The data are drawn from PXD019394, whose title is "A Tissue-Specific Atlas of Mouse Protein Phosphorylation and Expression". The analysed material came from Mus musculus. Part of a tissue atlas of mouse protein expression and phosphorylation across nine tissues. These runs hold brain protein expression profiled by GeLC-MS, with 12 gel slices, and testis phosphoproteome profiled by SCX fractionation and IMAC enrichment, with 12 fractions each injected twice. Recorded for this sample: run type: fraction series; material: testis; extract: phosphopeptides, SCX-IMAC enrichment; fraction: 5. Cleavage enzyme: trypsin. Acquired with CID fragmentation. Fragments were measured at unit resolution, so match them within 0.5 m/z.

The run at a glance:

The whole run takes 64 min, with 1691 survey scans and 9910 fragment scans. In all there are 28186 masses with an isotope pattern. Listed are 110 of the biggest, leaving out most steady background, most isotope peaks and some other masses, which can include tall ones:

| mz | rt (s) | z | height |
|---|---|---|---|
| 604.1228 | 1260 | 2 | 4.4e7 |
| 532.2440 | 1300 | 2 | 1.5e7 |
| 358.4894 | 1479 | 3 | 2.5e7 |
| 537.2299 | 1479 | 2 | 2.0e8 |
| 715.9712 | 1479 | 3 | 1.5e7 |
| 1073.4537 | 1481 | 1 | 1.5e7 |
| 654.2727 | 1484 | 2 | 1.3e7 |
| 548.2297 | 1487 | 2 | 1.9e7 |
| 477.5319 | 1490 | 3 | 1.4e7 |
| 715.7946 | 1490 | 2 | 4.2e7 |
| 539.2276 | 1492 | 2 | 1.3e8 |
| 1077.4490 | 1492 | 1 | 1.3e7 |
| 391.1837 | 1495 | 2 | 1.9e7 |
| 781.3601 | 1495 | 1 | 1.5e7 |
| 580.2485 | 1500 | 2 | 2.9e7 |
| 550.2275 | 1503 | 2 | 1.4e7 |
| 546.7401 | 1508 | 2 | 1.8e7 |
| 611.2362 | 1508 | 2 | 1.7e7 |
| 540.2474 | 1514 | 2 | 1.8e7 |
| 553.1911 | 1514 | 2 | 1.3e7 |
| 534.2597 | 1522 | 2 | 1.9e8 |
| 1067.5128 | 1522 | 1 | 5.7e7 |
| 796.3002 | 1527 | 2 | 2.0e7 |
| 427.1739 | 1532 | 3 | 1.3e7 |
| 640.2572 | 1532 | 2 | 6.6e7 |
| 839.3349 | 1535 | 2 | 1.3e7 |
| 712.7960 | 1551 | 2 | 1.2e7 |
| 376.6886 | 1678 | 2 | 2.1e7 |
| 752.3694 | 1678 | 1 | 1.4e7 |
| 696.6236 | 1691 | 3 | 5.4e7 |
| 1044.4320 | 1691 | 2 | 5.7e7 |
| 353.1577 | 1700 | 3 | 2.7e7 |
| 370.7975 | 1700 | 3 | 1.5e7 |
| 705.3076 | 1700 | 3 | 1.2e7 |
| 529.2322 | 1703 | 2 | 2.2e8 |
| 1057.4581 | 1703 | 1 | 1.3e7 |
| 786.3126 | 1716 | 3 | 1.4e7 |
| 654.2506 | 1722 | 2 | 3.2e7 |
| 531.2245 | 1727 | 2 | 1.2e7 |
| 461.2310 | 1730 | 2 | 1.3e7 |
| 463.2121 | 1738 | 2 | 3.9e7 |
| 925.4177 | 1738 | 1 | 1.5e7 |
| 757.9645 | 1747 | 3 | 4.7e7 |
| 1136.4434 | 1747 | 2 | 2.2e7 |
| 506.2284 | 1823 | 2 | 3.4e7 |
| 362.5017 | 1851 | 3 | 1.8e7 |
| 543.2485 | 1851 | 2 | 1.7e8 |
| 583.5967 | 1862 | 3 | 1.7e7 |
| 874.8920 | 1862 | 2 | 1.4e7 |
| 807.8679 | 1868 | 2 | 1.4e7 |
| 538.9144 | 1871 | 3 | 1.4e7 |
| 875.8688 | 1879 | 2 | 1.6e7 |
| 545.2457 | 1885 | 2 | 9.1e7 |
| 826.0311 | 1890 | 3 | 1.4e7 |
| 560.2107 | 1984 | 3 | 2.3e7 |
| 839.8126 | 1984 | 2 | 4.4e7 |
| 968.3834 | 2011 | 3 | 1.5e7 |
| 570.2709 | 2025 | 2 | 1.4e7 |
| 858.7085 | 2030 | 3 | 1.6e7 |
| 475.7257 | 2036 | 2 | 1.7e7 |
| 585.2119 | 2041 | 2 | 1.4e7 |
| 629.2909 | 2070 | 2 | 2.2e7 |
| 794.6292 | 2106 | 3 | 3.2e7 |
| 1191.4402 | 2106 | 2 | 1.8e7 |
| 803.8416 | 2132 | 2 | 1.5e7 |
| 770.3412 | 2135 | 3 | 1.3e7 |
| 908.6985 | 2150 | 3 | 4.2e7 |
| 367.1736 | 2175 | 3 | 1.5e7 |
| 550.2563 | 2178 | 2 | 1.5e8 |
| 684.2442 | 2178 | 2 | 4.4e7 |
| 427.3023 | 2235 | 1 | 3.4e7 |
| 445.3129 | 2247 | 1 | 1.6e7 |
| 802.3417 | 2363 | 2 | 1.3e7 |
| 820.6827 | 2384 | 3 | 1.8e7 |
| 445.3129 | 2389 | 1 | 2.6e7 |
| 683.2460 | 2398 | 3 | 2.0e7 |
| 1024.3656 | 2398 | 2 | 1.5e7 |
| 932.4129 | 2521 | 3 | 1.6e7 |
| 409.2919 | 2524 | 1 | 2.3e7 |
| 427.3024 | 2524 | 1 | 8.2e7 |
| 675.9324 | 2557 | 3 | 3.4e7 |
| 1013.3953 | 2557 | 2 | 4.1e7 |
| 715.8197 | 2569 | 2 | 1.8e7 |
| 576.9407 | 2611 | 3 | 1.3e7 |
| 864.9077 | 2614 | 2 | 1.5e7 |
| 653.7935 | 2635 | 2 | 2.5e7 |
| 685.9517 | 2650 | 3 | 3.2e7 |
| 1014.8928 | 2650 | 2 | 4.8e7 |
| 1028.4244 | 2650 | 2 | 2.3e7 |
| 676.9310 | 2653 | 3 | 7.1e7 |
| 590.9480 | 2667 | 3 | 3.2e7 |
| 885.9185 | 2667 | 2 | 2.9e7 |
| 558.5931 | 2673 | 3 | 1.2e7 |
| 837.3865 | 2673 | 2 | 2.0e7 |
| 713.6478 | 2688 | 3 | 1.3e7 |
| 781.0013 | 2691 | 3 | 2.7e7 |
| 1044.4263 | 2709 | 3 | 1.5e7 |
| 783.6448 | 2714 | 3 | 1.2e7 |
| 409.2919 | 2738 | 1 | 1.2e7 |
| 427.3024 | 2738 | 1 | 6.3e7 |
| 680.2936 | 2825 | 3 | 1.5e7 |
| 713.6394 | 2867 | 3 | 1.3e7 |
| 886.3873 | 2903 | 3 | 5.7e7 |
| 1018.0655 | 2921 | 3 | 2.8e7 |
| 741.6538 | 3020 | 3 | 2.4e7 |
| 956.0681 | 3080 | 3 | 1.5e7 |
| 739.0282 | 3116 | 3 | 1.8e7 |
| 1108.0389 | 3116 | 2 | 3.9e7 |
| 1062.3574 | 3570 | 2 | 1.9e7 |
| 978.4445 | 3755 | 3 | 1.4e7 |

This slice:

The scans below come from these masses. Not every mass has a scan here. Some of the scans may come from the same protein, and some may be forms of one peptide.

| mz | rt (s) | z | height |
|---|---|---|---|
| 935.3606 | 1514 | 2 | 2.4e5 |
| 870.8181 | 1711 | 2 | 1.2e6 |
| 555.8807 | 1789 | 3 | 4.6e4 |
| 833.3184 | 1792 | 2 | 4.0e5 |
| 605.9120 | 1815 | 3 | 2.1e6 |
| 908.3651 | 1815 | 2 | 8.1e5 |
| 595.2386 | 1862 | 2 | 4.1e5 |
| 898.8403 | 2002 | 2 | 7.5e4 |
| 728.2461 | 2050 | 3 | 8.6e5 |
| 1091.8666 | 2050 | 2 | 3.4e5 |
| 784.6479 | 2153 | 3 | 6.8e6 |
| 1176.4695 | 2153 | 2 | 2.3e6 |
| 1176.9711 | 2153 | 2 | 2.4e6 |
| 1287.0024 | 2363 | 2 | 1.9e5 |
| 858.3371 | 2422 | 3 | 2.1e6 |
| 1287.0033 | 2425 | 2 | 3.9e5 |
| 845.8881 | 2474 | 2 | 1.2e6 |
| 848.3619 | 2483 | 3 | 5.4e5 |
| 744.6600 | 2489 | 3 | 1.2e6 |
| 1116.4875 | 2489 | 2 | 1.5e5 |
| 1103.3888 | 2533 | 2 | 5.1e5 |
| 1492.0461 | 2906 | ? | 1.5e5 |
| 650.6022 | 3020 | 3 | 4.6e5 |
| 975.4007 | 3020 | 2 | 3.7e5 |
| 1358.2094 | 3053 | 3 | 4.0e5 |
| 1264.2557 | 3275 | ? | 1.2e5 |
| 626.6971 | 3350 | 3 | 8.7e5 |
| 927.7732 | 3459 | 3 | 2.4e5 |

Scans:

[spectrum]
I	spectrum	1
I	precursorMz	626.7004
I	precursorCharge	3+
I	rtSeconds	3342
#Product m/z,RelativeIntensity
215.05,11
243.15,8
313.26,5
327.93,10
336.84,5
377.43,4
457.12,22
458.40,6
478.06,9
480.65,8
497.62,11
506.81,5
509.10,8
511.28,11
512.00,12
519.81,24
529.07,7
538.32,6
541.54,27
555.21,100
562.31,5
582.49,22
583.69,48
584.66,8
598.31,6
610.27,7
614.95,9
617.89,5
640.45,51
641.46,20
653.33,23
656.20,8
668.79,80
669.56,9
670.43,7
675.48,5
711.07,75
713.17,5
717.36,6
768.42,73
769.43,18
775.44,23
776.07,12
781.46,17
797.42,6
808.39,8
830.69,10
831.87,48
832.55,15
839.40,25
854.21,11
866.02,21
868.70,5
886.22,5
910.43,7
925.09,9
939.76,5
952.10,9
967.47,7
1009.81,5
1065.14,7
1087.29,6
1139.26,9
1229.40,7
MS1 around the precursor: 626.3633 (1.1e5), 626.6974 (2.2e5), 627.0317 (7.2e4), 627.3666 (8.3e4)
Interpretation: TKVQARIAQLSDIHAVK, probable
Identified fragments: b(4) (457.12), b(5)-NH3 (511.28), y(10)(2+) (541.54), b(10)(2+) (555.21), y(13)(2+) (711.07), b(13)(2+) (713.17), y(14)(2+) (775.44), b(14)(2+) (781.46), b(7) (797.42), b(8) (868.70)

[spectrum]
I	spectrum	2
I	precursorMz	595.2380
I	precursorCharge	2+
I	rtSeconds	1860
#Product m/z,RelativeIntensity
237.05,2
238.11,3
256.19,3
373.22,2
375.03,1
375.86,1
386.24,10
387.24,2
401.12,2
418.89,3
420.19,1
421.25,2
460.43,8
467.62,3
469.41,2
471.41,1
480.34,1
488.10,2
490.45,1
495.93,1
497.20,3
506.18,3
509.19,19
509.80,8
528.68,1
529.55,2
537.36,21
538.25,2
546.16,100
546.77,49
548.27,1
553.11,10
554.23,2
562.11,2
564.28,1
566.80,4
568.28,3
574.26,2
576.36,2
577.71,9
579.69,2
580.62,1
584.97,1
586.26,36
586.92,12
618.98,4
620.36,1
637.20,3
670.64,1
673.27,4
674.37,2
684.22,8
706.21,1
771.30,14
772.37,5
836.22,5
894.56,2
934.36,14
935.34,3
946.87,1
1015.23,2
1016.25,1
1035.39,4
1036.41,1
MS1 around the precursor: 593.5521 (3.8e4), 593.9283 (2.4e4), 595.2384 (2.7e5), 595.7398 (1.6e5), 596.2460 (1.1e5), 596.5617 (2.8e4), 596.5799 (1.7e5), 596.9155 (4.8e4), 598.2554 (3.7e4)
Interpretation: GPTYSMS(ph)PNR, secure
Identified fragments: b(3)-H2O (238.11), b(3) (256.19), y(3) (386.24), y(3) 13C (387.24), b(4)-H2O (401.12), y(7)-H3PO4(2+) (418.89), y(7)(2+) (467.62), b(5) (506.18), y(8)-H2O(2+) (509.19), parent-H3PO4(2+) (546.16), y(4) (553.11), y(4) 13C (554.23), y(9)(2+) (566.80), b(6) (637.20), y(6)-H3PO4 (673.27), y(6)-H3PO4 13C (674.37), y(5) (684.22), y(6) (771.30), y(6) 13C (772.37), y(7)-H3PO4 (836.22), y(7) (934.36), y(7) 13C (935.34), y(8) (1035.39), y(8) 13C (1036.41)

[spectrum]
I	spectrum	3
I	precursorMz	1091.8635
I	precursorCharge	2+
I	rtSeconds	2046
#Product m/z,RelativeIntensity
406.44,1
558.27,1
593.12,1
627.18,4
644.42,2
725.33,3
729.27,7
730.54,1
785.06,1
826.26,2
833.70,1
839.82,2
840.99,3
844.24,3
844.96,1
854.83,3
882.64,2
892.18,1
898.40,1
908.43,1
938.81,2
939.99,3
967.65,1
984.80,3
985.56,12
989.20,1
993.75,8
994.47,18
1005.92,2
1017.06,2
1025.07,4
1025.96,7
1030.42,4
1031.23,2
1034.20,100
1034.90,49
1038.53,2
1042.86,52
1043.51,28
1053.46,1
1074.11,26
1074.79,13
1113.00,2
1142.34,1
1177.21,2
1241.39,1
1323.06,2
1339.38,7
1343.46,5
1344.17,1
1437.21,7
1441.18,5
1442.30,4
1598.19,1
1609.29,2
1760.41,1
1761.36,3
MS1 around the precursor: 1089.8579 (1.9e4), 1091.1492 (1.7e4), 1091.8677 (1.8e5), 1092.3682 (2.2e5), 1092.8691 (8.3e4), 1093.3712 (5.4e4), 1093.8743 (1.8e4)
Interpretation: C(cam)EERS(ph)PS(ph)FGEDC(cam)YGSSR, secure
Identified fragments: b(5)-H3PO4 (644.42), b(5)-NH3 (725.33), y(6) (729.27), y(7) (844.24), b(7)-H3PO4 (908.43), y(9) (1030.42), y(9) 13C (1031.23), parent-H3PO4(2+) (1042.86), b(10)-H3PO4 (1241.39), b(10) (1339.38), y(12)-H3PO4 (1343.46), b(11)-NH3 (1437.21)

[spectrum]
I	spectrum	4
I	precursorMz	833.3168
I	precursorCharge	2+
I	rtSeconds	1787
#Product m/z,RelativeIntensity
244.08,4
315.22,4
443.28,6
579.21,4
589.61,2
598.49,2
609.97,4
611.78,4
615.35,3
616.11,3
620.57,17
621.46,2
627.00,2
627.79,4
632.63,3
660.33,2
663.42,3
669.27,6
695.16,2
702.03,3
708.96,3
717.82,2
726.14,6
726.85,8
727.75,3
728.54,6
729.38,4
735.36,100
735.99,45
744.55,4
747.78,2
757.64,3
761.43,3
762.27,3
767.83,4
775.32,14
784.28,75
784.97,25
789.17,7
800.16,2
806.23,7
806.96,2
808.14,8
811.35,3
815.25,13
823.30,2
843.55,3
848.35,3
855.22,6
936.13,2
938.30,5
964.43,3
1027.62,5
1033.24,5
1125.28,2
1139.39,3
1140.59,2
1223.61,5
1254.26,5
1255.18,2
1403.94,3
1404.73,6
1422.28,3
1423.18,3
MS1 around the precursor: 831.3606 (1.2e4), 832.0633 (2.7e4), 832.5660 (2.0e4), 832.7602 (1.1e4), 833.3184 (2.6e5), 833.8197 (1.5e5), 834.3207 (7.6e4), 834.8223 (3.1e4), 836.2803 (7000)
Interpretation: TET(ph)S(ph)EDDLGDKAPK, probable or T(ph)ETS(ph)EDDLGDKAPK, outside chance
Identified fragments, taking the likeliest candidate: y(2) (244.08), y(3) (315.22), y(4) (443.28), b(4) (579.21), y(6)-NH3 (598.49), y(6) (615.35), y(7) (728.54), parent-H3PO4(2+) (784.28), b(6) (823.30), y(8) (843.55), b(7) (938.30), b(8)-H2O (1033.24), b(10)-H3PO4 (1125.28), b(10) (1223.61)

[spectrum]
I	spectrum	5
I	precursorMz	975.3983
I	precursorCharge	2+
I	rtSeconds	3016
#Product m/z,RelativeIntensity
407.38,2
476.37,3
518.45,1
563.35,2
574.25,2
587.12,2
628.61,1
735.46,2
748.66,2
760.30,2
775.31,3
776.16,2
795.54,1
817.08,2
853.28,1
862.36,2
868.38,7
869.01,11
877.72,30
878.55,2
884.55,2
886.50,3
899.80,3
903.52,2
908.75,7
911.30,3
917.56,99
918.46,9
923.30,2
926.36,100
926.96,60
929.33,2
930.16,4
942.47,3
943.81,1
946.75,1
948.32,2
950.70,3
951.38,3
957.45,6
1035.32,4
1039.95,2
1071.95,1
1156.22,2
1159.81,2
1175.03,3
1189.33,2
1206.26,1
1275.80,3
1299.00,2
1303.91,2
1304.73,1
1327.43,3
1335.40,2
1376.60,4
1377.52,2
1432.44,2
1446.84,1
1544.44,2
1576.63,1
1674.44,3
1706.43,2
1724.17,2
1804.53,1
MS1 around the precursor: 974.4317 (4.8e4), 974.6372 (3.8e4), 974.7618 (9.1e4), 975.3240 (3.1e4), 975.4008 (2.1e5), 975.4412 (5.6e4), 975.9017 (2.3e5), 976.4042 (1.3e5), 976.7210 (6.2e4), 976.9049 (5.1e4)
Interpretation: SRYS(ph)SSS(ph)LFEQLEEK, uncertain or S(ph)RYSSSS(ph)LFEQLEEK, outside chance or SRYS(ph)SS(ph)SLFEQLEEK, outside chance or S(ph)RYSSS(ph)SLFEQLEEK, outside chance
Identified fragments, taking the likeliest candidate: y(6) (775.31), b(7)-H3PO4 (817.08), parent-H3PO4(2+) (926.36), b(8)-H3PO4 (930.16), y(8) (1035.32), b(10)-H3PO4 (1206.26), y(11) (1376.60), y(11) 13C (1377.52), b(13)-H3PO4 (1576.63), b(13) (1674.44), y(13) (1706.43)

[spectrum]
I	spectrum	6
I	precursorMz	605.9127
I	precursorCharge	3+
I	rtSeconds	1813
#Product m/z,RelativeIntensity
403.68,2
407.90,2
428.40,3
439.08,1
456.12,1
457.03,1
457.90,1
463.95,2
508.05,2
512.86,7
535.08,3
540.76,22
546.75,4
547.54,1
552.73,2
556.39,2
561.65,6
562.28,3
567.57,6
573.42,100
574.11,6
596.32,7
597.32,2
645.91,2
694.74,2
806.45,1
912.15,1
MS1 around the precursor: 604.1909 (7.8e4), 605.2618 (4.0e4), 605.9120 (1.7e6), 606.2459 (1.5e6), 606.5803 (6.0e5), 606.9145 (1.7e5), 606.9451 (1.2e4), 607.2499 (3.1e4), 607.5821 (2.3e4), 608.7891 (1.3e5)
Interpretation: S(ph)QSRS(ph)HS(ph)PLPAPPSK, outside chance or S(ph)QS(ph)RSHS(ph)PLPAPPSK, outside chance or SQS(ph)RS(ph)HS(ph)PLPAPPSK, outside chance
Identified fragments, taking the likeliest candidate: y(4) (428.40), y(10)-H2O(2+) (546.75), b(9)-H3PO4(2+) (561.65), parent-H3PO4(3+) (573.42), y(6) (596.32), y(6) 13C (597.32), b(11)-H3PO4(2+) (645.91)

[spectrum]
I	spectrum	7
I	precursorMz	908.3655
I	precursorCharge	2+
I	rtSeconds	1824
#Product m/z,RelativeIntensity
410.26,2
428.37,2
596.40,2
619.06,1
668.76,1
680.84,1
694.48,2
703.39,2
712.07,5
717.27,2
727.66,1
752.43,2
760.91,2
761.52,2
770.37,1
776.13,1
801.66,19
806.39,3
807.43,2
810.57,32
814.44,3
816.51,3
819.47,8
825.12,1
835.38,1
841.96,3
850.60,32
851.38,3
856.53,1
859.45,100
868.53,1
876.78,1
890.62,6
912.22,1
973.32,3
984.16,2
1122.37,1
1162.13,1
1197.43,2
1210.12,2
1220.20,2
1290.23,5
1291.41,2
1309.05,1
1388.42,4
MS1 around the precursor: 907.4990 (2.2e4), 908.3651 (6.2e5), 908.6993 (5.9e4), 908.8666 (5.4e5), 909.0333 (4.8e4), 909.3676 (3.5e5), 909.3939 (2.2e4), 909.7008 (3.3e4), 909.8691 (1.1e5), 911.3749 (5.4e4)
Interpretation: S(ph)QS(ph)RSHS(ph)PLPAPPSK, uncertain or S(ph)QSRS(ph)HS(ph)PLPAPPSK, outside chance
Identified fragments, taking the likeliest candidate: y(4)-H2O (410.26), y(4) (428.37), y(6) (596.40), y(13)-H3PO4(2+) (712.07), y(8) (806.39), y(8) 13C (807.43), parent-H3PO4(2+) (859.45), b(7)-H3PO4 (912.22), y(9) (973.32), b(9)-H3PO4 (1122.37), y(11) (1197.43), b(9) (1220.20), b(11)-H3PO4 (1290.23), b(11)-H3PO4 13C (1291.41), b(11) (1388.42)

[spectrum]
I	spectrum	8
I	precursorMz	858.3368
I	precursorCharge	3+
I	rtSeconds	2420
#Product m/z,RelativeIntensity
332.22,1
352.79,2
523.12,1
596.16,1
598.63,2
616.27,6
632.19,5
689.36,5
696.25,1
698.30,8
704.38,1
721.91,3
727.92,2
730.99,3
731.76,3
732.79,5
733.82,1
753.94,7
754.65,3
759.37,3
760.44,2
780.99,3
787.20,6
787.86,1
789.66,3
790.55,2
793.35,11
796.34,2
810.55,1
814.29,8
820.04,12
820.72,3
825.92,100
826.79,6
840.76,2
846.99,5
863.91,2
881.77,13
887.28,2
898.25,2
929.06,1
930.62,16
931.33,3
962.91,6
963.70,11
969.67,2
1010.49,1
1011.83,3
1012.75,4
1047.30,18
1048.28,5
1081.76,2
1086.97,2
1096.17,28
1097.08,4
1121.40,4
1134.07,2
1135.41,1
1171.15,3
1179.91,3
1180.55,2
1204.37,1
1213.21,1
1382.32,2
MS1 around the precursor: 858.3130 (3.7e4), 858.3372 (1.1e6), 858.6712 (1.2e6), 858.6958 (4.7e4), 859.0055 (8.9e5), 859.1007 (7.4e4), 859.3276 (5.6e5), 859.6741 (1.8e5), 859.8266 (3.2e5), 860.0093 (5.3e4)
Interpretation: TNS(ph)PAYS(ph)DISDAGEDGEGKVDSAK, favoured or T(ph)NSPAYS(ph)DISDAGEDGEGKVDSAK, outside chance
Identified fragments, taking the likeliest candidate: b(6)-H3PO4 (616.27), y(14)(2+) (689.36), y(15)(2+) (732.79), y(16)(2+) (789.66), b(15)-H3PO4(2+) (793.35), parent-H3PO4(3+) (825.92), y(17)(2+) (846.99), y(18)-H3PO4(2+) (881.77), b(8)-H3PO4 (898.25), y(18)(2+) (930.62), y(19)-H3PO4(2+) (962.91), b(18)(2+) (963.70), y(19)(2+) (1011.83), y(20)(2+) or y(21)-H3PO4(2+) (1047.30), y(21)-H2O(2+) (1086.97), y(21)(2+) (1096.17)

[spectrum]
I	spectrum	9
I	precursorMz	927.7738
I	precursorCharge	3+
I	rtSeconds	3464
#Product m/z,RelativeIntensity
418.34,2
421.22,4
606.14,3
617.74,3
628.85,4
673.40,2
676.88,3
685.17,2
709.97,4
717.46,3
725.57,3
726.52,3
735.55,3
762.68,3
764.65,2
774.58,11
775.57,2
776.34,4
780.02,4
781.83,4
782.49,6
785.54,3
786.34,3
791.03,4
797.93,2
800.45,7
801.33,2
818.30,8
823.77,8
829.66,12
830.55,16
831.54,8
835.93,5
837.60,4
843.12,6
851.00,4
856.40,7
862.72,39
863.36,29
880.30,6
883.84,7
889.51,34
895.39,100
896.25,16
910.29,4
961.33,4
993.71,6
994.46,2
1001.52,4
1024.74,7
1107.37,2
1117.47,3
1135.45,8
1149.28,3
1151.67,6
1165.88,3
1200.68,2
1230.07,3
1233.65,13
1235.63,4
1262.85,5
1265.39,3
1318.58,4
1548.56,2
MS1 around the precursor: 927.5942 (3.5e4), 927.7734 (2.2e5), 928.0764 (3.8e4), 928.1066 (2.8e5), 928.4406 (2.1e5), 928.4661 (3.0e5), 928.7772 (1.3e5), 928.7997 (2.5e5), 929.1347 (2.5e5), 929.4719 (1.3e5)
Interpretation: S(ph)QS(ph)SSQFRS(ph)QGKPIELTPLPLLK, outside chance or S(ph)QSS(ph)SQFRS(ph)QGKPIELTPLPLLK, outside chance or S(ph)QSSS(ph)QFRS(ph)QGKPIELTPLPLLK, outside chance or SQS(ph)S(ph)SQFRS(ph)QGKPIELTPLPLLK, outside chance
Identified fragments, taking the likeliest candidate: b(13)(2+) or y(21)-H2O(3+) (823.77), y(21)(3+) (829.66), b(14)-H3PO4(2+) (830.55), parent-H3PO4(3+) (895.39), y(11) (1233.65), b(10)-H3PO4 (1265.39), b(12) (1548.56)

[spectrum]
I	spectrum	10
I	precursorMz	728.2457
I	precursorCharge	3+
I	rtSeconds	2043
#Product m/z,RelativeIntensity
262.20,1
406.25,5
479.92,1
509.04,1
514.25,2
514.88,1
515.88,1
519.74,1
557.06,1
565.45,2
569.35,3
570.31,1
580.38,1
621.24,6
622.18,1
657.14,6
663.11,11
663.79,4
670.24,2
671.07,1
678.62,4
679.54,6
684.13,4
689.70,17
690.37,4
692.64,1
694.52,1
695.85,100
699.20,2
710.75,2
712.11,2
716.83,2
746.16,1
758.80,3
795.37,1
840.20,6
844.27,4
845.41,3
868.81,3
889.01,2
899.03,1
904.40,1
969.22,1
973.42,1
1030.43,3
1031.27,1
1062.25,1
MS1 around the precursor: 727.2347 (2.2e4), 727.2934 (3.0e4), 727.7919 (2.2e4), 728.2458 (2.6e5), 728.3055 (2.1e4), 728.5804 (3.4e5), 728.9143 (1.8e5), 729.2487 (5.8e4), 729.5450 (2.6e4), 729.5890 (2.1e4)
Interpretation: C(cam)EERS(ph)PS(ph)FGEDC(cam)YGSSR, secure
Identified fragments: y(4) (406.25), y(5) (569.35), b(10)-H3PO4(2+) (621.24), y(11)-H2O(2+) (663.79), b(11)-H3PO4(2+) (678.62), parent-H3PO4(3+) (695.85), b(12)-H3PO4(2+) (758.80), b(13)-H3PO4(2+) (840.20), y(7) (844.27), b(14)-H3PO4(2+) (868.81), y(9) (1030.43), y(9) 13C (1031.27)

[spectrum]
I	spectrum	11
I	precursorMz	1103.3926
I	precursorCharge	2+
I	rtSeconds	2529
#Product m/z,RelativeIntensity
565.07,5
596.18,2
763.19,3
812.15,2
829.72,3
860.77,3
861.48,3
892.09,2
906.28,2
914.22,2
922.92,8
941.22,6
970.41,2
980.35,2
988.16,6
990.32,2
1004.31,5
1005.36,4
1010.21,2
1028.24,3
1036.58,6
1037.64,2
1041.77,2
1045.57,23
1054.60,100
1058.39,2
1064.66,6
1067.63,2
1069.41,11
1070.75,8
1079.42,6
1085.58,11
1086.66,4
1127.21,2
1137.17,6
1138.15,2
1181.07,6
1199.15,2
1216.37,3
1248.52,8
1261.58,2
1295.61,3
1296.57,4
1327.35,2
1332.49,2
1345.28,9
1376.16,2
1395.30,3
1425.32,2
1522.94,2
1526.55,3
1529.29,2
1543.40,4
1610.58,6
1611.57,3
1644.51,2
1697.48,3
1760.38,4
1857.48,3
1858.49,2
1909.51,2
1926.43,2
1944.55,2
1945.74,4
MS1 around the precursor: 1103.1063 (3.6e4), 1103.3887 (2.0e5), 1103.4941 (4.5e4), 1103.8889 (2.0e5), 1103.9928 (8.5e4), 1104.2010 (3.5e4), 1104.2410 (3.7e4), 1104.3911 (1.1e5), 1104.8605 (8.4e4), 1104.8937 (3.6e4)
Interpretation: MDDFSSEEQFES(ph)ESESKD, favoured or MDDFSSEEQFESES(ph)ESKD, outside chance or MDDFSSEEQFESESES(ph)KD, outside chance
Identified fragments, taking the likeliest candidate: y(5) (565.07), b(5) (596.18), y(7)-H3PO4 (763.19), b(7) (812.15), y(8)-H3PO4 (892.09), y(15)(2+) (922.92), b(8) (941.22), y(16)(2+) (980.35), y(8) (990.32), parent-H3PO4(2+) (1054.60), b(9) (1069.41), y(9) (1137.17), y(9) 13C (1138.15), b(10) (1216.37), y(10)-NH3 (1248.52), y(11)-H3PO4 (1296.57), b(11)-H2O (1327.35), b(11) (1345.28), y(12)-H3PO4 (1425.32), b(13)-H3PO4 (1543.40), y(13) (1610.58), y(13) 13C (1611.57), y(14) (1697.48), b(15) (1857.48), b(15) 13C (1858.49), b(16)-H2O (1926.43), b(16) (1944.55)

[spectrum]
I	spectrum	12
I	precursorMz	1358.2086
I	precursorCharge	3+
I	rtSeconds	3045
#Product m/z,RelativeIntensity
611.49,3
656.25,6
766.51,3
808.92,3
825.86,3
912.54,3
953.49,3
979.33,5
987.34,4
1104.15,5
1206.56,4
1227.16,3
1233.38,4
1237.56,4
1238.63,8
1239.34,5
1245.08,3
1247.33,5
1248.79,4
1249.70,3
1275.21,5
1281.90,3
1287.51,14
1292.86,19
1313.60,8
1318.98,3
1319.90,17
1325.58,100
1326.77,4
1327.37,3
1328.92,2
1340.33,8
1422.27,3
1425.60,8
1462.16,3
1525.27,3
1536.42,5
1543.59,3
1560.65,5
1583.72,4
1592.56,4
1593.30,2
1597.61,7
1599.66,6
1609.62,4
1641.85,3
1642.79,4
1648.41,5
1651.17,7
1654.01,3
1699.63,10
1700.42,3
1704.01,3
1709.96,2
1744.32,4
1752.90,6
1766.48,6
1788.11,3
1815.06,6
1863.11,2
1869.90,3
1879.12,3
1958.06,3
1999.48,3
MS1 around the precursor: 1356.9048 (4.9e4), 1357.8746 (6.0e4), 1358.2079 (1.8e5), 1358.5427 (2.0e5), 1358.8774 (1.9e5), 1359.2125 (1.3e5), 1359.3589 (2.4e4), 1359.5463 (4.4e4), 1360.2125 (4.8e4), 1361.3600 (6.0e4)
Interpretation: IDEPNT(ph)PYHNM(ox)IGDDEDAYSDS(ph)EGNEVMTPDILAK selected as M+1, outside chance or IDEPNTPYHN(deam)M(ox)IGDDEDAYS(ph)DS(ph)EGNEVMTPDILAK, outside chance or IDEPNT(ph)PYHNM(ox)IGDDEDAYS(ph)DSEGNEVMTPDILAK selected as M+1, outside chance
Identified fragments, taking the likeliest candidate: b(8)-H3PO4 (912.54), y(23)-H3PO4(2+) (1227.16), b(21)(2+) (1245.08), y(12) (1287.51), b(22)-NH3(2+) or b(22)-H2O(2+) (1319.90), parent-H3PO4(3+) (1325.58), b(13)-H2O (1560.65), y(14) (1583.72), b(27)(2+) (1592.56), b(29)-H2O(2+) (1699.63)

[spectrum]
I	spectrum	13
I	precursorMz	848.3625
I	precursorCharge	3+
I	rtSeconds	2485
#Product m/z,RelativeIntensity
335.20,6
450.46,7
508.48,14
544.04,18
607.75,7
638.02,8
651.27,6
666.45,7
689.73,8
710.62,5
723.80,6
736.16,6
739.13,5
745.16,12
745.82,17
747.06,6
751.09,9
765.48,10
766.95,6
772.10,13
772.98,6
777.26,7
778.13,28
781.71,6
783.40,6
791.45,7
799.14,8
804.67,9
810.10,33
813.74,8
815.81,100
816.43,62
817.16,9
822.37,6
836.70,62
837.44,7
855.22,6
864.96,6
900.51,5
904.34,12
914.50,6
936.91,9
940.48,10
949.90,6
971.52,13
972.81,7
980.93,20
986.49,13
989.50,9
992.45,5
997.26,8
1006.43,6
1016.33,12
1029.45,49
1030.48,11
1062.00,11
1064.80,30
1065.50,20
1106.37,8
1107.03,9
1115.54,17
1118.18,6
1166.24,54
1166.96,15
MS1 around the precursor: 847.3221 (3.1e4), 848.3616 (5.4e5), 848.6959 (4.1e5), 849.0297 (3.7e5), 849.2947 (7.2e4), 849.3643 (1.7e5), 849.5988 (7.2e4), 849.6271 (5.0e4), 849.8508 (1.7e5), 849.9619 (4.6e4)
Interpretation: LVTTASYS(ph)S(ph)GDSQAIDSHISTSR, uncertain or LVTTASYS(ph)SGDS(ph)QAIDSHISTSR, outside chance or LVTTASYSS(ph)GDS(ph)QAIDSHISTSR, outside chance
Identified fragments, taking the likeliest candidate: y(9)(2+) (508.48), y(10)(2+) (544.04), y(11)(2+) (607.75), y(12)(2+) (651.27), parent-H3PO4(3+) (815.81), y(16)(2+) (904.34), y(17)-H3PO4(2+) (936.91), y(18)(2+) or b(10)-H3PO4 (1029.45), y(19)(2+) (1064.80), y(20)(2+) (1115.54), y(21)(2+) (1166.24)

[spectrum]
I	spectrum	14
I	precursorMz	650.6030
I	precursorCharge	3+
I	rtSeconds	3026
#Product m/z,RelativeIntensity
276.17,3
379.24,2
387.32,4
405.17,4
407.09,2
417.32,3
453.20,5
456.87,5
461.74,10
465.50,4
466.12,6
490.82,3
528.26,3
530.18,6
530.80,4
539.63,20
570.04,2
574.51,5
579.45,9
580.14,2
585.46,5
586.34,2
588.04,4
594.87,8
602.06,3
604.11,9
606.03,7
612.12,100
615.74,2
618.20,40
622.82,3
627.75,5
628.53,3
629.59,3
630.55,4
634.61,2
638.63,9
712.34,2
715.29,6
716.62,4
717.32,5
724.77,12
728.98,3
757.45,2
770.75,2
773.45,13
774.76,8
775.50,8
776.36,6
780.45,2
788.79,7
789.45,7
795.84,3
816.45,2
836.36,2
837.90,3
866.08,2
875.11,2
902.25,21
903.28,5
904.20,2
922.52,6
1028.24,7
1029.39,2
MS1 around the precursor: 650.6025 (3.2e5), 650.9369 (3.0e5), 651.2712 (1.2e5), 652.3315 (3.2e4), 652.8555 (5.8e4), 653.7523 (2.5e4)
Interpretation: SRYSS(ph)SS(ph)LFEQLEEK, outside chance or SRYS(ph)SSS(ph)LFEQLEEK, outside chance or SRYSS(ph)S(ph)SLFEQLEEK, outside chance or SRYSSS(ph)S(ph)LFEQLEEK, outside chance
Identified fragments, taking the likeliest candidate: y(2) (276.17), y(3)-H2O (387.32), y(3) (405.17), y(7)(2+) (461.74), b(9)-H3PO4(2+) (539.63), b(9)-H2O(2+) (579.45), y(9)(2+) (602.06), b(10)-H3PO4(2+) (604.11), parent-H3PO4(3+) (618.20), b(12)-H3PO4(2+) (724.77), y(11)(2+) (728.98), b(12)(2+) (773.45), y(6) (775.50), b(13)-H3PO4(2+) (788.79), b(13)(2+) (837.90), b(14)(2+) (902.25), y(7) (922.52)

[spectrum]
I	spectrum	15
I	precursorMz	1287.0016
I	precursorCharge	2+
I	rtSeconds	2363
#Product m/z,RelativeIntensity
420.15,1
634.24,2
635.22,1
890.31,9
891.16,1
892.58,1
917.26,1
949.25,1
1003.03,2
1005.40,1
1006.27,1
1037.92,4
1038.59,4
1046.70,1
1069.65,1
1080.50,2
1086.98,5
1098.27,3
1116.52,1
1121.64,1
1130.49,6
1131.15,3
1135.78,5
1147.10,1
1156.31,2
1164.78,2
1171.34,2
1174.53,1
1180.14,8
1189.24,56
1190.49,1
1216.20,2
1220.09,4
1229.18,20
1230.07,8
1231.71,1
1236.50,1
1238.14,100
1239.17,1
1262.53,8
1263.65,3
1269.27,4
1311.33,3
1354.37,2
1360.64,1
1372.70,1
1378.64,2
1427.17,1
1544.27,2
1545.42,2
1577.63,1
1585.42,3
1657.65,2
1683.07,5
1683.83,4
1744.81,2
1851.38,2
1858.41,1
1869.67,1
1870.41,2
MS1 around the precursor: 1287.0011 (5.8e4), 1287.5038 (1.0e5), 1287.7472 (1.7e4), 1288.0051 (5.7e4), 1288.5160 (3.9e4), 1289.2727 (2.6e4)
Interpretation: TNSPAYS(ph)DIS(ph)DAGEDGEGKVDSAK, favoured
Identified fragments: y(9) (890.31), y(9) 13C (891.16), y(19)-H3PO4(2+) (1003.03), y(20)-H3PO4(2+) (1038.59), y(21)-H3PO4(2+) (1086.98), b(10)-H3PO4 (1098.27), y(22)-H3PO4(2+) (1130.49), y(21)(2+) (1135.78), b(23)-H3PO4(2+) (1164.78), parent-H3PO4(2+) (1238.14), y(13) (1262.53), y(13) 13C (1263.65), b(11) (1311.33), b(15)-H3PO4 (1585.42)

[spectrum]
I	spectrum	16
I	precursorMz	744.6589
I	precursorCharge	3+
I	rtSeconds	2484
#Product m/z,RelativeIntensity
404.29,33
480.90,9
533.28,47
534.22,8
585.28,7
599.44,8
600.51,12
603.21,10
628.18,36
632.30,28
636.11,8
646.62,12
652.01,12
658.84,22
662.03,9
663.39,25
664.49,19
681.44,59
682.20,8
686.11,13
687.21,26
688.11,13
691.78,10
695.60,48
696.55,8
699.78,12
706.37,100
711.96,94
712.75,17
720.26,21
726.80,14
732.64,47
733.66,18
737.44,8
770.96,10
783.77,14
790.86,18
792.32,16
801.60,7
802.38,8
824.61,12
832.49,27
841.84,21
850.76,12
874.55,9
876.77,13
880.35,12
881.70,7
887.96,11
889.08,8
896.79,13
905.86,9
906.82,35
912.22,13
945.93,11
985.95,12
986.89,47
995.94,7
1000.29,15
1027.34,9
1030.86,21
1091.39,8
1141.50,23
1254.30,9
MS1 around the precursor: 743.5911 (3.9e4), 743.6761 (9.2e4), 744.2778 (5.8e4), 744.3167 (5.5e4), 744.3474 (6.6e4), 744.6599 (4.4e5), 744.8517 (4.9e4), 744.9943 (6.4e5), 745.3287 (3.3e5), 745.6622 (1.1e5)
Interpretation: ATSPKS(ph)PSAALNDS(ph)LVEC(cam)PK, favoured or ATS(ph)PKSPSAALNDS(ph)LVEC(cam)PK, outside chance or ATSPKSPS(ph)AALNDS(ph)LVEC(cam)PK, outside chance
Identified fragments, taking the likeliest candidate: y(3) (404.29), b(10)-H2O(2+) (480.90), y(4) (533.28), y(4) 13C (534.22), b(12)(2+) (603.21), y(10)(2+) (628.18), y(5) (632.30), y(11)(2+) (663.39), b(14)-H3PO4(2+) (695.60), parent-H3PO4(3+) (711.96), y(14)(2+) (790.86), b(16)-H3PO4(2+) (801.60), b(16)(2+) (850.76), y(15)(2+) (874.55), y(7) (912.22), b(18)-H3PO4(2+) (945.93), b(18)-H2O(2+) (985.95), y(17)(2+) (986.89), y(8) (1027.34), y(18)(2+) (1030.86), b(11) (1091.39), y(9) (1141.50)

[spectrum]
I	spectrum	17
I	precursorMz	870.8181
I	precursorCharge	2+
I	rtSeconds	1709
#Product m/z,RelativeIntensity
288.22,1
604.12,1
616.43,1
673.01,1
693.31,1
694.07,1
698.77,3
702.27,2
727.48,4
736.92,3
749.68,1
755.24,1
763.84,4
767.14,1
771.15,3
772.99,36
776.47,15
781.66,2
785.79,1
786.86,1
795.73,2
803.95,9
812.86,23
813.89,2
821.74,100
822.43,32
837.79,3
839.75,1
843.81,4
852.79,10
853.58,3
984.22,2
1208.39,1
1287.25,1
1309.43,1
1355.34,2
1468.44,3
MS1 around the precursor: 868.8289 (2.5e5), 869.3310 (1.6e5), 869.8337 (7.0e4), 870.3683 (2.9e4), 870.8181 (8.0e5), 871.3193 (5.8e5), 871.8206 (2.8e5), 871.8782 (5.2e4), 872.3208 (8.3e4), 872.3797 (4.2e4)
Interpretation: GLSSSTSHDS(ph)SC(cam)S(ph)LR, uncertain or GLSSSTSHDS(ph)S(ph)C(cam)SLR, outside chance or GLSSSTS(ph)HDSSC(cam)S(ph)LR, outside chance or GLSSSTSHDSS(ph)C(cam)S(ph)LR, outside chance
Identified fragments, taking the likeliest candidate: y(2) (288.22), y(11)(2+) (698.77), y(5) (702.27), b(13)(2+) (727.48), y(13)-H3PO4(2+) (736.92), y(6)-H3PO4 (771.15), parent-H3PO4(2+) (821.74), b(13)-H3PO4 (1355.34), b(14)-H3PO4 (1468.44)

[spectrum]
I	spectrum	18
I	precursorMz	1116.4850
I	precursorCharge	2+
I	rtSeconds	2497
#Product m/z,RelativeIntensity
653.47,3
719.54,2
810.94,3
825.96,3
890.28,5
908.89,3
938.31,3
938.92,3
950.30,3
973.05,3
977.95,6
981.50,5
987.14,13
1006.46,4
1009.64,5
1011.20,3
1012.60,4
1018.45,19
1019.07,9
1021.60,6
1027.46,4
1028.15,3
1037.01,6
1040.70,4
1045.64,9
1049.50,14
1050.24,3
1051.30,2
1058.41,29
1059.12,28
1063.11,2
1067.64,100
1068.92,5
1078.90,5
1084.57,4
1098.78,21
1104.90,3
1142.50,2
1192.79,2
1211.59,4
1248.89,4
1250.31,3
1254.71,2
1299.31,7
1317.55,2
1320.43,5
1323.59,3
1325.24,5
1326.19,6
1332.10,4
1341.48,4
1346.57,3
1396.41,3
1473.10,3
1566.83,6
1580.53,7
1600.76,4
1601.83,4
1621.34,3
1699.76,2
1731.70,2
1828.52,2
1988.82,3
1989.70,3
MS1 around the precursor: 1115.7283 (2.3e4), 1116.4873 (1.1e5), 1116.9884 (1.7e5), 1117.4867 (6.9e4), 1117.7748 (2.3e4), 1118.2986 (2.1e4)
Interpretation: ATSPKS(ph)PSAALNDS(ph)LVEC(cam)PK, probable or ATS(ph)PKSPSAALNDS(ph)LVEC(cam)PK, outside chance
Identified fragments, taking the likeliest candidate: b(9)-NH3 (890.28), a(10) (950.30), y(18)-H3PO4(2+) (981.50), y(17)(2+) (987.14), y(8) (1027.46), parent-H3PO4(2+) (1067.64), b(13) (1320.43), y(12) (1396.41), y(14) (1580.53), b(16) (1699.76), b(17) (1828.52), b(18) (1988.82), b(18) 13C (1989.70)

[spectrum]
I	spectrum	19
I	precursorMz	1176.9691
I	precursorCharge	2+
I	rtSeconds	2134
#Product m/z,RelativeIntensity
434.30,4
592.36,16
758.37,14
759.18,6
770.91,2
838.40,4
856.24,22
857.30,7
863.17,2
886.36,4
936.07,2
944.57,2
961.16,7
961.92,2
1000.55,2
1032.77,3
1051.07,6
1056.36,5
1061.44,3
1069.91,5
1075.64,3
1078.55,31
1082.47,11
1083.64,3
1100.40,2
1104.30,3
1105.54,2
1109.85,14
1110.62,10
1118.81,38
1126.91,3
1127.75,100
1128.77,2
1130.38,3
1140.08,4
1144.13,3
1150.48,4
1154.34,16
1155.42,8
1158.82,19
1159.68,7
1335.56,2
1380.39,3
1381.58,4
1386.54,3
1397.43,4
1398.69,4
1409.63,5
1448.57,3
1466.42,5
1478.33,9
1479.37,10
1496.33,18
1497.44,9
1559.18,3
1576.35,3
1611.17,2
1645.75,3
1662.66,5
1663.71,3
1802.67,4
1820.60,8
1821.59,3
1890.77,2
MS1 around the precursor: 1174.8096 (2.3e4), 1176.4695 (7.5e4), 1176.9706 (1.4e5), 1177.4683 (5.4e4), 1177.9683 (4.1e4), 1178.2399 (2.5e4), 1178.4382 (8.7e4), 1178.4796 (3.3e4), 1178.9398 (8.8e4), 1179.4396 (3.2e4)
Interpretation: NHLS(ph)PQEGGATPQVPS(ph)PC(cam)C(cam)R selected as M+1, secure
Identified fragments: b(4)-H3PO4 (434.30), y(4) or y(10)-H3PO4(2+) (592.36), y(6)-H3PO4 (758.37), y(6) (856.24), b(7) (886.36), y(18)(2+) (1051.07), y(9)-H3PO4 (1082.47), y(9)-H3PO4 13C (1083.64), parent-H3PO4(2+) (1127.75), b(11)-H2O (1154.34), b(13)-NH3 (1380.39), b(13) (1397.43), b(14)-H3PO4 (1398.69), y(12) (1409.63), y(13)-H2O (1448.57), y(13) (1466.42), b(14)-H2O (1478.33), b(14)-NH3 (1479.37), b(14) (1496.33), b(16)-H3PO4 (1662.66), b(16)-H3PO4 13C (1663.71), y(16)-H2O (1802.67), y(16) (1820.60), y(16) 13C (1821.59)

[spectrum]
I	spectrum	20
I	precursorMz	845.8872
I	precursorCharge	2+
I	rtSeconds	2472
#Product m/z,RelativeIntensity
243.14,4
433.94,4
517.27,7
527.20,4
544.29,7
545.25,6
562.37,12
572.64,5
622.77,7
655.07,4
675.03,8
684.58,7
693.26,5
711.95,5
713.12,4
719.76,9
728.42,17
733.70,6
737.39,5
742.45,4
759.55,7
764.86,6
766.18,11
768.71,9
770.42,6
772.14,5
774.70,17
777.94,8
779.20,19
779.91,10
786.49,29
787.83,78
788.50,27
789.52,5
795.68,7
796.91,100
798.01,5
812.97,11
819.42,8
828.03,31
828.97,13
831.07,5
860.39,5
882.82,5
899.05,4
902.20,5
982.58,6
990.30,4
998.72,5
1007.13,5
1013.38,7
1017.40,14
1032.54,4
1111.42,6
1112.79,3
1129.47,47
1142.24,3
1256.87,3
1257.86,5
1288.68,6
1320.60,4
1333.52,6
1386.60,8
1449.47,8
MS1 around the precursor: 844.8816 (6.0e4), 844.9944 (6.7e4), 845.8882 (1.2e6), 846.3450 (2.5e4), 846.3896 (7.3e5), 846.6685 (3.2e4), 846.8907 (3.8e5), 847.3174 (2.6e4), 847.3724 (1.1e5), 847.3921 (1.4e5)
Interpretation: LKSSTS(ph)FANIQENAT, uncertain or LKSS(ph)TSFANIQENAT, outside chance or LKS(ph)STSFANIQENAT, outside chance or LKSST(ph)SFANIQENAT, outside chance
Identified fragments, taking the likeliest candidate: b(5) (517.27), y(5)-H2O (544.29), y(5) (562.37), b(14)-H3PO4(2+) (737.39), b(14)(2+) (786.49), parent-H3PO4(2+) (796.91), y(8) (860.39), b(8) (902.20), b(10)-H2O (1111.42), b(10) (1129.47), b(12)-H3PO4 (1288.68), b(12) (1386.60), y(13) (1449.47)

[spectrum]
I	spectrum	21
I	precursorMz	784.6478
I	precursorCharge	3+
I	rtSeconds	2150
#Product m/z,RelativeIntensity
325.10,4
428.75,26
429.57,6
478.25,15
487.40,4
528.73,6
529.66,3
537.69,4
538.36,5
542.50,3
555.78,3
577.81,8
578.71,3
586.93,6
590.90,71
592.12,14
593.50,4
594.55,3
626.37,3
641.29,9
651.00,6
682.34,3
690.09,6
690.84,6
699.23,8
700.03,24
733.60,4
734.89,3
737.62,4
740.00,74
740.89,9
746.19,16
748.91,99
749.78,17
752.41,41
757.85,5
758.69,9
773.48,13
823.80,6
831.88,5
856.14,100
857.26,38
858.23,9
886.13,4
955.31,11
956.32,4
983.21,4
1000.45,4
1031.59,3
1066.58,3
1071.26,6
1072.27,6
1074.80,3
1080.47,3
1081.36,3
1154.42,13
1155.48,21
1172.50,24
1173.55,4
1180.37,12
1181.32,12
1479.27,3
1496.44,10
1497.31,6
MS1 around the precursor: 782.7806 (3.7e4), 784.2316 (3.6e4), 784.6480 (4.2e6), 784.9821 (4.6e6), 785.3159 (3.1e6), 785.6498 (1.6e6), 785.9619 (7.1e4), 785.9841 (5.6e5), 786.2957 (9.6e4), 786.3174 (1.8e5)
Interpretation: NHLS(ph)PQEGGATPQVPS(ph)PC(cam)C(cam)R, probable
Identified fragments: y(6)(2+) (428.75), y(7)(2+) (478.25), b(10)-H3PO4(2+) (487.40), b(11)-H3PO4(2+) (537.69), y(9)(2+) (590.90), y(10)(2+) (641.29), b(13)(2+) (699.23), b(14)-H3PO4(2+) (700.03), b(14)(2+) (748.91), parent-H3PO4(3+) (752.41), b(16)-H3PO4(2+) (831.88), y(6) (856.14), y(6) 13C (857.26), b(7) (886.13), y(7) (955.31), y(7) 13C (956.32), b(9)-NH3 (983.21), b(10) (1071.26), b(11)-H2O (1154.42), b(11) (1172.50), b(11) 13C (1173.55), y(9) (1180.37), b(14) (1496.44), b(14) 13C (1497.31)

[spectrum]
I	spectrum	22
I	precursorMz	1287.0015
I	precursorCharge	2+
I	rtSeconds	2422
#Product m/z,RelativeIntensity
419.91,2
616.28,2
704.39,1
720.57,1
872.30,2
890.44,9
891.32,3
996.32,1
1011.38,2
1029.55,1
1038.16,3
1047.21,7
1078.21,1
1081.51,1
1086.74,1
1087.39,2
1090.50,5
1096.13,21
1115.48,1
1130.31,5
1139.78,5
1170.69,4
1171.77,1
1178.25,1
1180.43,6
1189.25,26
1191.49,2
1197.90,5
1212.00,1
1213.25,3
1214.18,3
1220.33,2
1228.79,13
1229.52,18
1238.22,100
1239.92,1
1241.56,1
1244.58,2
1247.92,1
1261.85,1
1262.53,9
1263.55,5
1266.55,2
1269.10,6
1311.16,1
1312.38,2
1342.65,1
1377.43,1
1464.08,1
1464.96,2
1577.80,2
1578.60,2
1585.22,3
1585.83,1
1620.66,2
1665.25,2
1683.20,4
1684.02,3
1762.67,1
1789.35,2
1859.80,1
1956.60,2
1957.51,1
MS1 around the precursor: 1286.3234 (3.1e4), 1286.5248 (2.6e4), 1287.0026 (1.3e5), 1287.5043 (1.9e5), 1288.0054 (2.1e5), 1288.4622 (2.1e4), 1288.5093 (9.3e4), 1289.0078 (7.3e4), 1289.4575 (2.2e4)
Interpretation: TNS(ph)PAYS(ph)DISDAGEDGEGKVDSAK, favoured or T(ph)NSPAYS(ph)DISDAGEDGEGKVDSAK, outside chance or TNS(ph)PAY(ph)SDISDAGEDGEGKVDSAK, outside chance
Identified fragments, taking the likeliest candidate: b(6)-H3PO4 (616.28), y(9) (890.44), y(9) 13C (891.32), b(9)-H3PO4 (1011.38), y(21)(2+) (1096.13), y(22)-H3PO4(2+) (1130.31), y(22)-H2O(2+) (1170.69), b(11)-H3PO4 (1213.25), parent-H3PO4(2+) (1238.22), y(13) (1262.53), y(13) 13C (1263.55)

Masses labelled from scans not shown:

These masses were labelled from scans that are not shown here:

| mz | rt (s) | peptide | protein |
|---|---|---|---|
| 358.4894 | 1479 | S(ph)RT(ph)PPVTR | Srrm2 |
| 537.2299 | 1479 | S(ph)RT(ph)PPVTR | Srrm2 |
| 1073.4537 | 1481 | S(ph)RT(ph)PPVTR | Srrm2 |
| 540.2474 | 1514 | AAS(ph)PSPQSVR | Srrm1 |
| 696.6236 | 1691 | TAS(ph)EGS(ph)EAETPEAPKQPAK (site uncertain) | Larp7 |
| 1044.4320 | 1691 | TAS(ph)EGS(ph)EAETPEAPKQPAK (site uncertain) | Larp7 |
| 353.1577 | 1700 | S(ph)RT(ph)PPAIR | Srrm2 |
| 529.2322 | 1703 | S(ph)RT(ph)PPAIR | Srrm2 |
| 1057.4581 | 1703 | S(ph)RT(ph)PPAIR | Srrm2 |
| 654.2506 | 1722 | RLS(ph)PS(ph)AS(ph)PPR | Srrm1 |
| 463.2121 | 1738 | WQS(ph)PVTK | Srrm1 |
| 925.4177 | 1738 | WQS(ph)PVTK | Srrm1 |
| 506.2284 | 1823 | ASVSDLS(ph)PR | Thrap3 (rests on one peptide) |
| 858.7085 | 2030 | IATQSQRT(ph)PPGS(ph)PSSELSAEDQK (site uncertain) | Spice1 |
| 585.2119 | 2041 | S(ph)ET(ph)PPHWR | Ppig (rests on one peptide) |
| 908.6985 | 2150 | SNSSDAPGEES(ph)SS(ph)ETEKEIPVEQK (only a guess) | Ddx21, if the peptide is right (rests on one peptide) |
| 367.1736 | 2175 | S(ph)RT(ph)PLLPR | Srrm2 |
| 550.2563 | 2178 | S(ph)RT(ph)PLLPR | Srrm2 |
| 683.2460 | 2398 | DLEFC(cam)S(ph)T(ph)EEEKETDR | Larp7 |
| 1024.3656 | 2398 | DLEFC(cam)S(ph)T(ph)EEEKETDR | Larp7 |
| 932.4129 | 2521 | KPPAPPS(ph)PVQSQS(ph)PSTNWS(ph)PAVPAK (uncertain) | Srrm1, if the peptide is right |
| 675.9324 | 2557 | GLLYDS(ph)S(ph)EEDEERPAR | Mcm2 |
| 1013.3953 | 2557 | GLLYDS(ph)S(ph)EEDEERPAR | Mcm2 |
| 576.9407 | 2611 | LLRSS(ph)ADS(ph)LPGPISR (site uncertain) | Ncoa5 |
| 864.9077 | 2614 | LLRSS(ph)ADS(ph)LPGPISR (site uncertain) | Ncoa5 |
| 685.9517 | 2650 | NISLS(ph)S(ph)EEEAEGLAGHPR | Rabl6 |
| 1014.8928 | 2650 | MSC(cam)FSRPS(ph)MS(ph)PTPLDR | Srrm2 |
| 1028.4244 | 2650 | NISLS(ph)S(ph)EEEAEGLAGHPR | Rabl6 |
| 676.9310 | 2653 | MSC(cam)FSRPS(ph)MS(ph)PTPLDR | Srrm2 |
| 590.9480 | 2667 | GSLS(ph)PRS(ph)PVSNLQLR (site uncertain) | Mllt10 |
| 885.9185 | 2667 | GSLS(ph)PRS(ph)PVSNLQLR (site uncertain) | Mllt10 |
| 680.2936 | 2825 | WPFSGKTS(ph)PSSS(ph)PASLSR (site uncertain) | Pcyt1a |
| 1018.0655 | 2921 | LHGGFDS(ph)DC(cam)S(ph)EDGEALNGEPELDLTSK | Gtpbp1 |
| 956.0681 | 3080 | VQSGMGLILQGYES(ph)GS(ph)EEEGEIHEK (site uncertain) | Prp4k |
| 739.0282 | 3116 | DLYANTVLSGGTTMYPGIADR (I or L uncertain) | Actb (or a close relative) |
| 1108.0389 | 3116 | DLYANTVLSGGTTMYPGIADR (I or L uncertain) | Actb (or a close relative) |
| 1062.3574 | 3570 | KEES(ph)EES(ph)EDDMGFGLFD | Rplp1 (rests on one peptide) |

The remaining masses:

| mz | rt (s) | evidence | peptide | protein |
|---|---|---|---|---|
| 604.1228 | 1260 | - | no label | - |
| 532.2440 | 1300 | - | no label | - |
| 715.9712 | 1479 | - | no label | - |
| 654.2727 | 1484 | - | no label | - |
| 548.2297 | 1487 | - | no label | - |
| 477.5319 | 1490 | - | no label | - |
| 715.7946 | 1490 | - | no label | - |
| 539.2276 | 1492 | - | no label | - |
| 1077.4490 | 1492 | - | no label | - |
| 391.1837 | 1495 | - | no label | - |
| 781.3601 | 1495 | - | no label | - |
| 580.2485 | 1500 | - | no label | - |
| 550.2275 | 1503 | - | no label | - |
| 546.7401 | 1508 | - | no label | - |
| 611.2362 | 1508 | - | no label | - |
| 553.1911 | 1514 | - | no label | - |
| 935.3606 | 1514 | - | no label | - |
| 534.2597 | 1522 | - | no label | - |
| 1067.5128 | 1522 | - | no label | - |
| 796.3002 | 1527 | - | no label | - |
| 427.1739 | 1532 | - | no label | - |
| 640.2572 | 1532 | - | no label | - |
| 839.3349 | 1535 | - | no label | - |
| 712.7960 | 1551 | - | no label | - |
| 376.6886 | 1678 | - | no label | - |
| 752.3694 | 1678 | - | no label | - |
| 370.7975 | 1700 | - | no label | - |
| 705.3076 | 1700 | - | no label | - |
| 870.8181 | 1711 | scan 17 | GLSSSTSHDS(ph)SC(cam)S(ph)LR (site uncertain) | Sun1 |
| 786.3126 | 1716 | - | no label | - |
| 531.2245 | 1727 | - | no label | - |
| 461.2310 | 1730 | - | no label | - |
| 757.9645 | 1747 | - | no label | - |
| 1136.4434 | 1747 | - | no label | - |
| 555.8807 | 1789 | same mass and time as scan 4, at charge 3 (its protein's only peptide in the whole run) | TET(ph)S(ph)EDDLGDKAPK (site uncertain) | Reep2 (rests on one peptide) |
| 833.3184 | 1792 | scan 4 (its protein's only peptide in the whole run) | TET(ph)S(ph)EDDLGDKAPK (site uncertain) | Reep2 (rests on one peptide) |
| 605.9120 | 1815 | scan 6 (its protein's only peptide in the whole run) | S(ph)QSRS(ph)HS(ph)PLPAPPSK (only a guess) | Srsf6, if the peptide is right (rests on one peptide) |
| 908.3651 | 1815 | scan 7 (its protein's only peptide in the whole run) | S(ph)QS(ph)RSHS(ph)PLPAPPSK (site uncertain) | Srsf6 (rests on one peptide) |
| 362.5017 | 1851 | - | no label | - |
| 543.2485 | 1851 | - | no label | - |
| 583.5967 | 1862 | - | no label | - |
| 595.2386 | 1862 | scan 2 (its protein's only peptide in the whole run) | GPTYSMS(ph)PNR | Trafd1 (rests on one peptide) |
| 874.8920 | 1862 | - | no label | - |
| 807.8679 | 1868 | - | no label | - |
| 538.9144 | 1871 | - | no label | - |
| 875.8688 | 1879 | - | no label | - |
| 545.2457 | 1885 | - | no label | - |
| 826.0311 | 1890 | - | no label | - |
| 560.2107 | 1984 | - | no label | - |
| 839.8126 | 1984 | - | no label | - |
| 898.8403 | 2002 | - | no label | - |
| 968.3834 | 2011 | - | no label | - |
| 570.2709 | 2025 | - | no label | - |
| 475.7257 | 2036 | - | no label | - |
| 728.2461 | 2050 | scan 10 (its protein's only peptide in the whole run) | C(cam)EERS(ph)PS(ph)FGEDC(cam)YGSSR | Clk3 (rests on one peptide) |
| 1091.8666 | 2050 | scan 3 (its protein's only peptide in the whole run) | C(cam)EERS(ph)PS(ph)FGEDC(cam)YGSSR | Clk3 (rests on one peptide) |
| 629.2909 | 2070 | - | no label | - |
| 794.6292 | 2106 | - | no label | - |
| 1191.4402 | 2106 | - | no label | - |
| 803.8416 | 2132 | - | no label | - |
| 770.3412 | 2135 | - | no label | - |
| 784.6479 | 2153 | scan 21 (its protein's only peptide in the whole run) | NHLS(ph)PQEGGATPQVPS(ph)PC(cam)C(cam)R | Senp3 (rests on one peptide) |
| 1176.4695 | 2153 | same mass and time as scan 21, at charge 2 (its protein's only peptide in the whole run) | NHLS(ph)PQEGGATPQVPS(ph)PC(cam)C(cam)R | Senp3 (rests on one peptide) |
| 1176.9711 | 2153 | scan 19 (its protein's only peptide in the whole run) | NHLS(ph)PQEGGATPQVPS(ph)PC(cam)C(cam)R selected as M+1 | Senp3 (rests on one peptide) |
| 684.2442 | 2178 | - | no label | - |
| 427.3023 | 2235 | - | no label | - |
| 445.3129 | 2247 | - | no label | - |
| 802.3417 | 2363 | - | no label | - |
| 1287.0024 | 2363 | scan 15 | TNSPAYS(ph)DIS(ph)DAGEDGEGKVDSAK (uncertain) | Znf609, if the peptide is right |
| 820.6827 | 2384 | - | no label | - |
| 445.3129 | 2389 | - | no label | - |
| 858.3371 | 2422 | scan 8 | TNS(ph)PAYS(ph)DISDAGEDGEGKVDSAK (site uncertain) | Znf609 |
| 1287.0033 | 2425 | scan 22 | TNS(ph)PAYS(ph)DISDAGEDGEGKVDSAK (site uncertain) | Znf609 |
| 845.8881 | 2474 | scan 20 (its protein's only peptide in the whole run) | LKSSTS(ph)FANIQENAT (site uncertain) | Ostm1 (rests on one peptide) |
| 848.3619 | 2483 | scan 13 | LVTTASYS(ph)S(ph)GDSQAIDSHISTSR (uncertain) | Sun1, if the peptide is right |
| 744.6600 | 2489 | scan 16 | ATSPKS(ph)PSAALNDS(ph)LVEC(cam)PK (site uncertain) | Cep55 |
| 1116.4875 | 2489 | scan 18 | ATSPKS(ph)PSAALNDS(ph)LVEC(cam)PK (site uncertain) | Cep55 |
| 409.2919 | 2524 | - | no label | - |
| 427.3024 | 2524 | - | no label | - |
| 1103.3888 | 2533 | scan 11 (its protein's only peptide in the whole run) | MDDFSSEEQFES(ph)ESESKD (site uncertain) | Adam2 (rests on one peptide) |
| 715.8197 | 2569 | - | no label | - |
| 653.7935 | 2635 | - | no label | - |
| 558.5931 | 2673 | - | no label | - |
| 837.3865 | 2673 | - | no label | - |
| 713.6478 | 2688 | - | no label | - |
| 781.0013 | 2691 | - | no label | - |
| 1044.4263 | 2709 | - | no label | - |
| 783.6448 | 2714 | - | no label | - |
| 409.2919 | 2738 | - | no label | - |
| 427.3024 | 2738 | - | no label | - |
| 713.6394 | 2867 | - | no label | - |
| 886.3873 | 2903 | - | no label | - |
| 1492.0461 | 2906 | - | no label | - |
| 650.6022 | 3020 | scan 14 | SRYSS(ph)SS(ph)LFEQLEEK (only a guess) | Cep55, if the peptide is right |
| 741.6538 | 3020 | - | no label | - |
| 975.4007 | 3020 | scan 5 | SRYS(ph)SSS(ph)LFEQLEEK (site uncertain) | Cep55 |
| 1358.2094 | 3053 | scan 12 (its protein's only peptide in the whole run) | IDEPNT(ph)PYHNM(ox)IGDDEDAYSDS(ph)EGNEVMTPDILAK selected as M+1 (only a guess) | Ppp1r2, if the peptide is right (rests on one peptide) |
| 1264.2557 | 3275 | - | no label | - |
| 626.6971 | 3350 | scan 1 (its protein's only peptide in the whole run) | TKVQARIAQLSDIHAVK | Lrp6 (rests on one peptide) |
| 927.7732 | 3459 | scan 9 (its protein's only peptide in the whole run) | S(ph)QS(ph)SSQFRS(ph)QGKPIELTPLPLLK (only a guess) | Ppp2r5e, if the peptide is right (rests on one peptide) |
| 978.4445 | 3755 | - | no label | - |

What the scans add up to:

- Scans 5, 16 and 18: 2 peptides of Centrosomal protein of 55 kDa (Cep55, Q8BT07). These scans cover residues 93-107 and 421-440 of its 462 residues. Scan 14 may belong here too.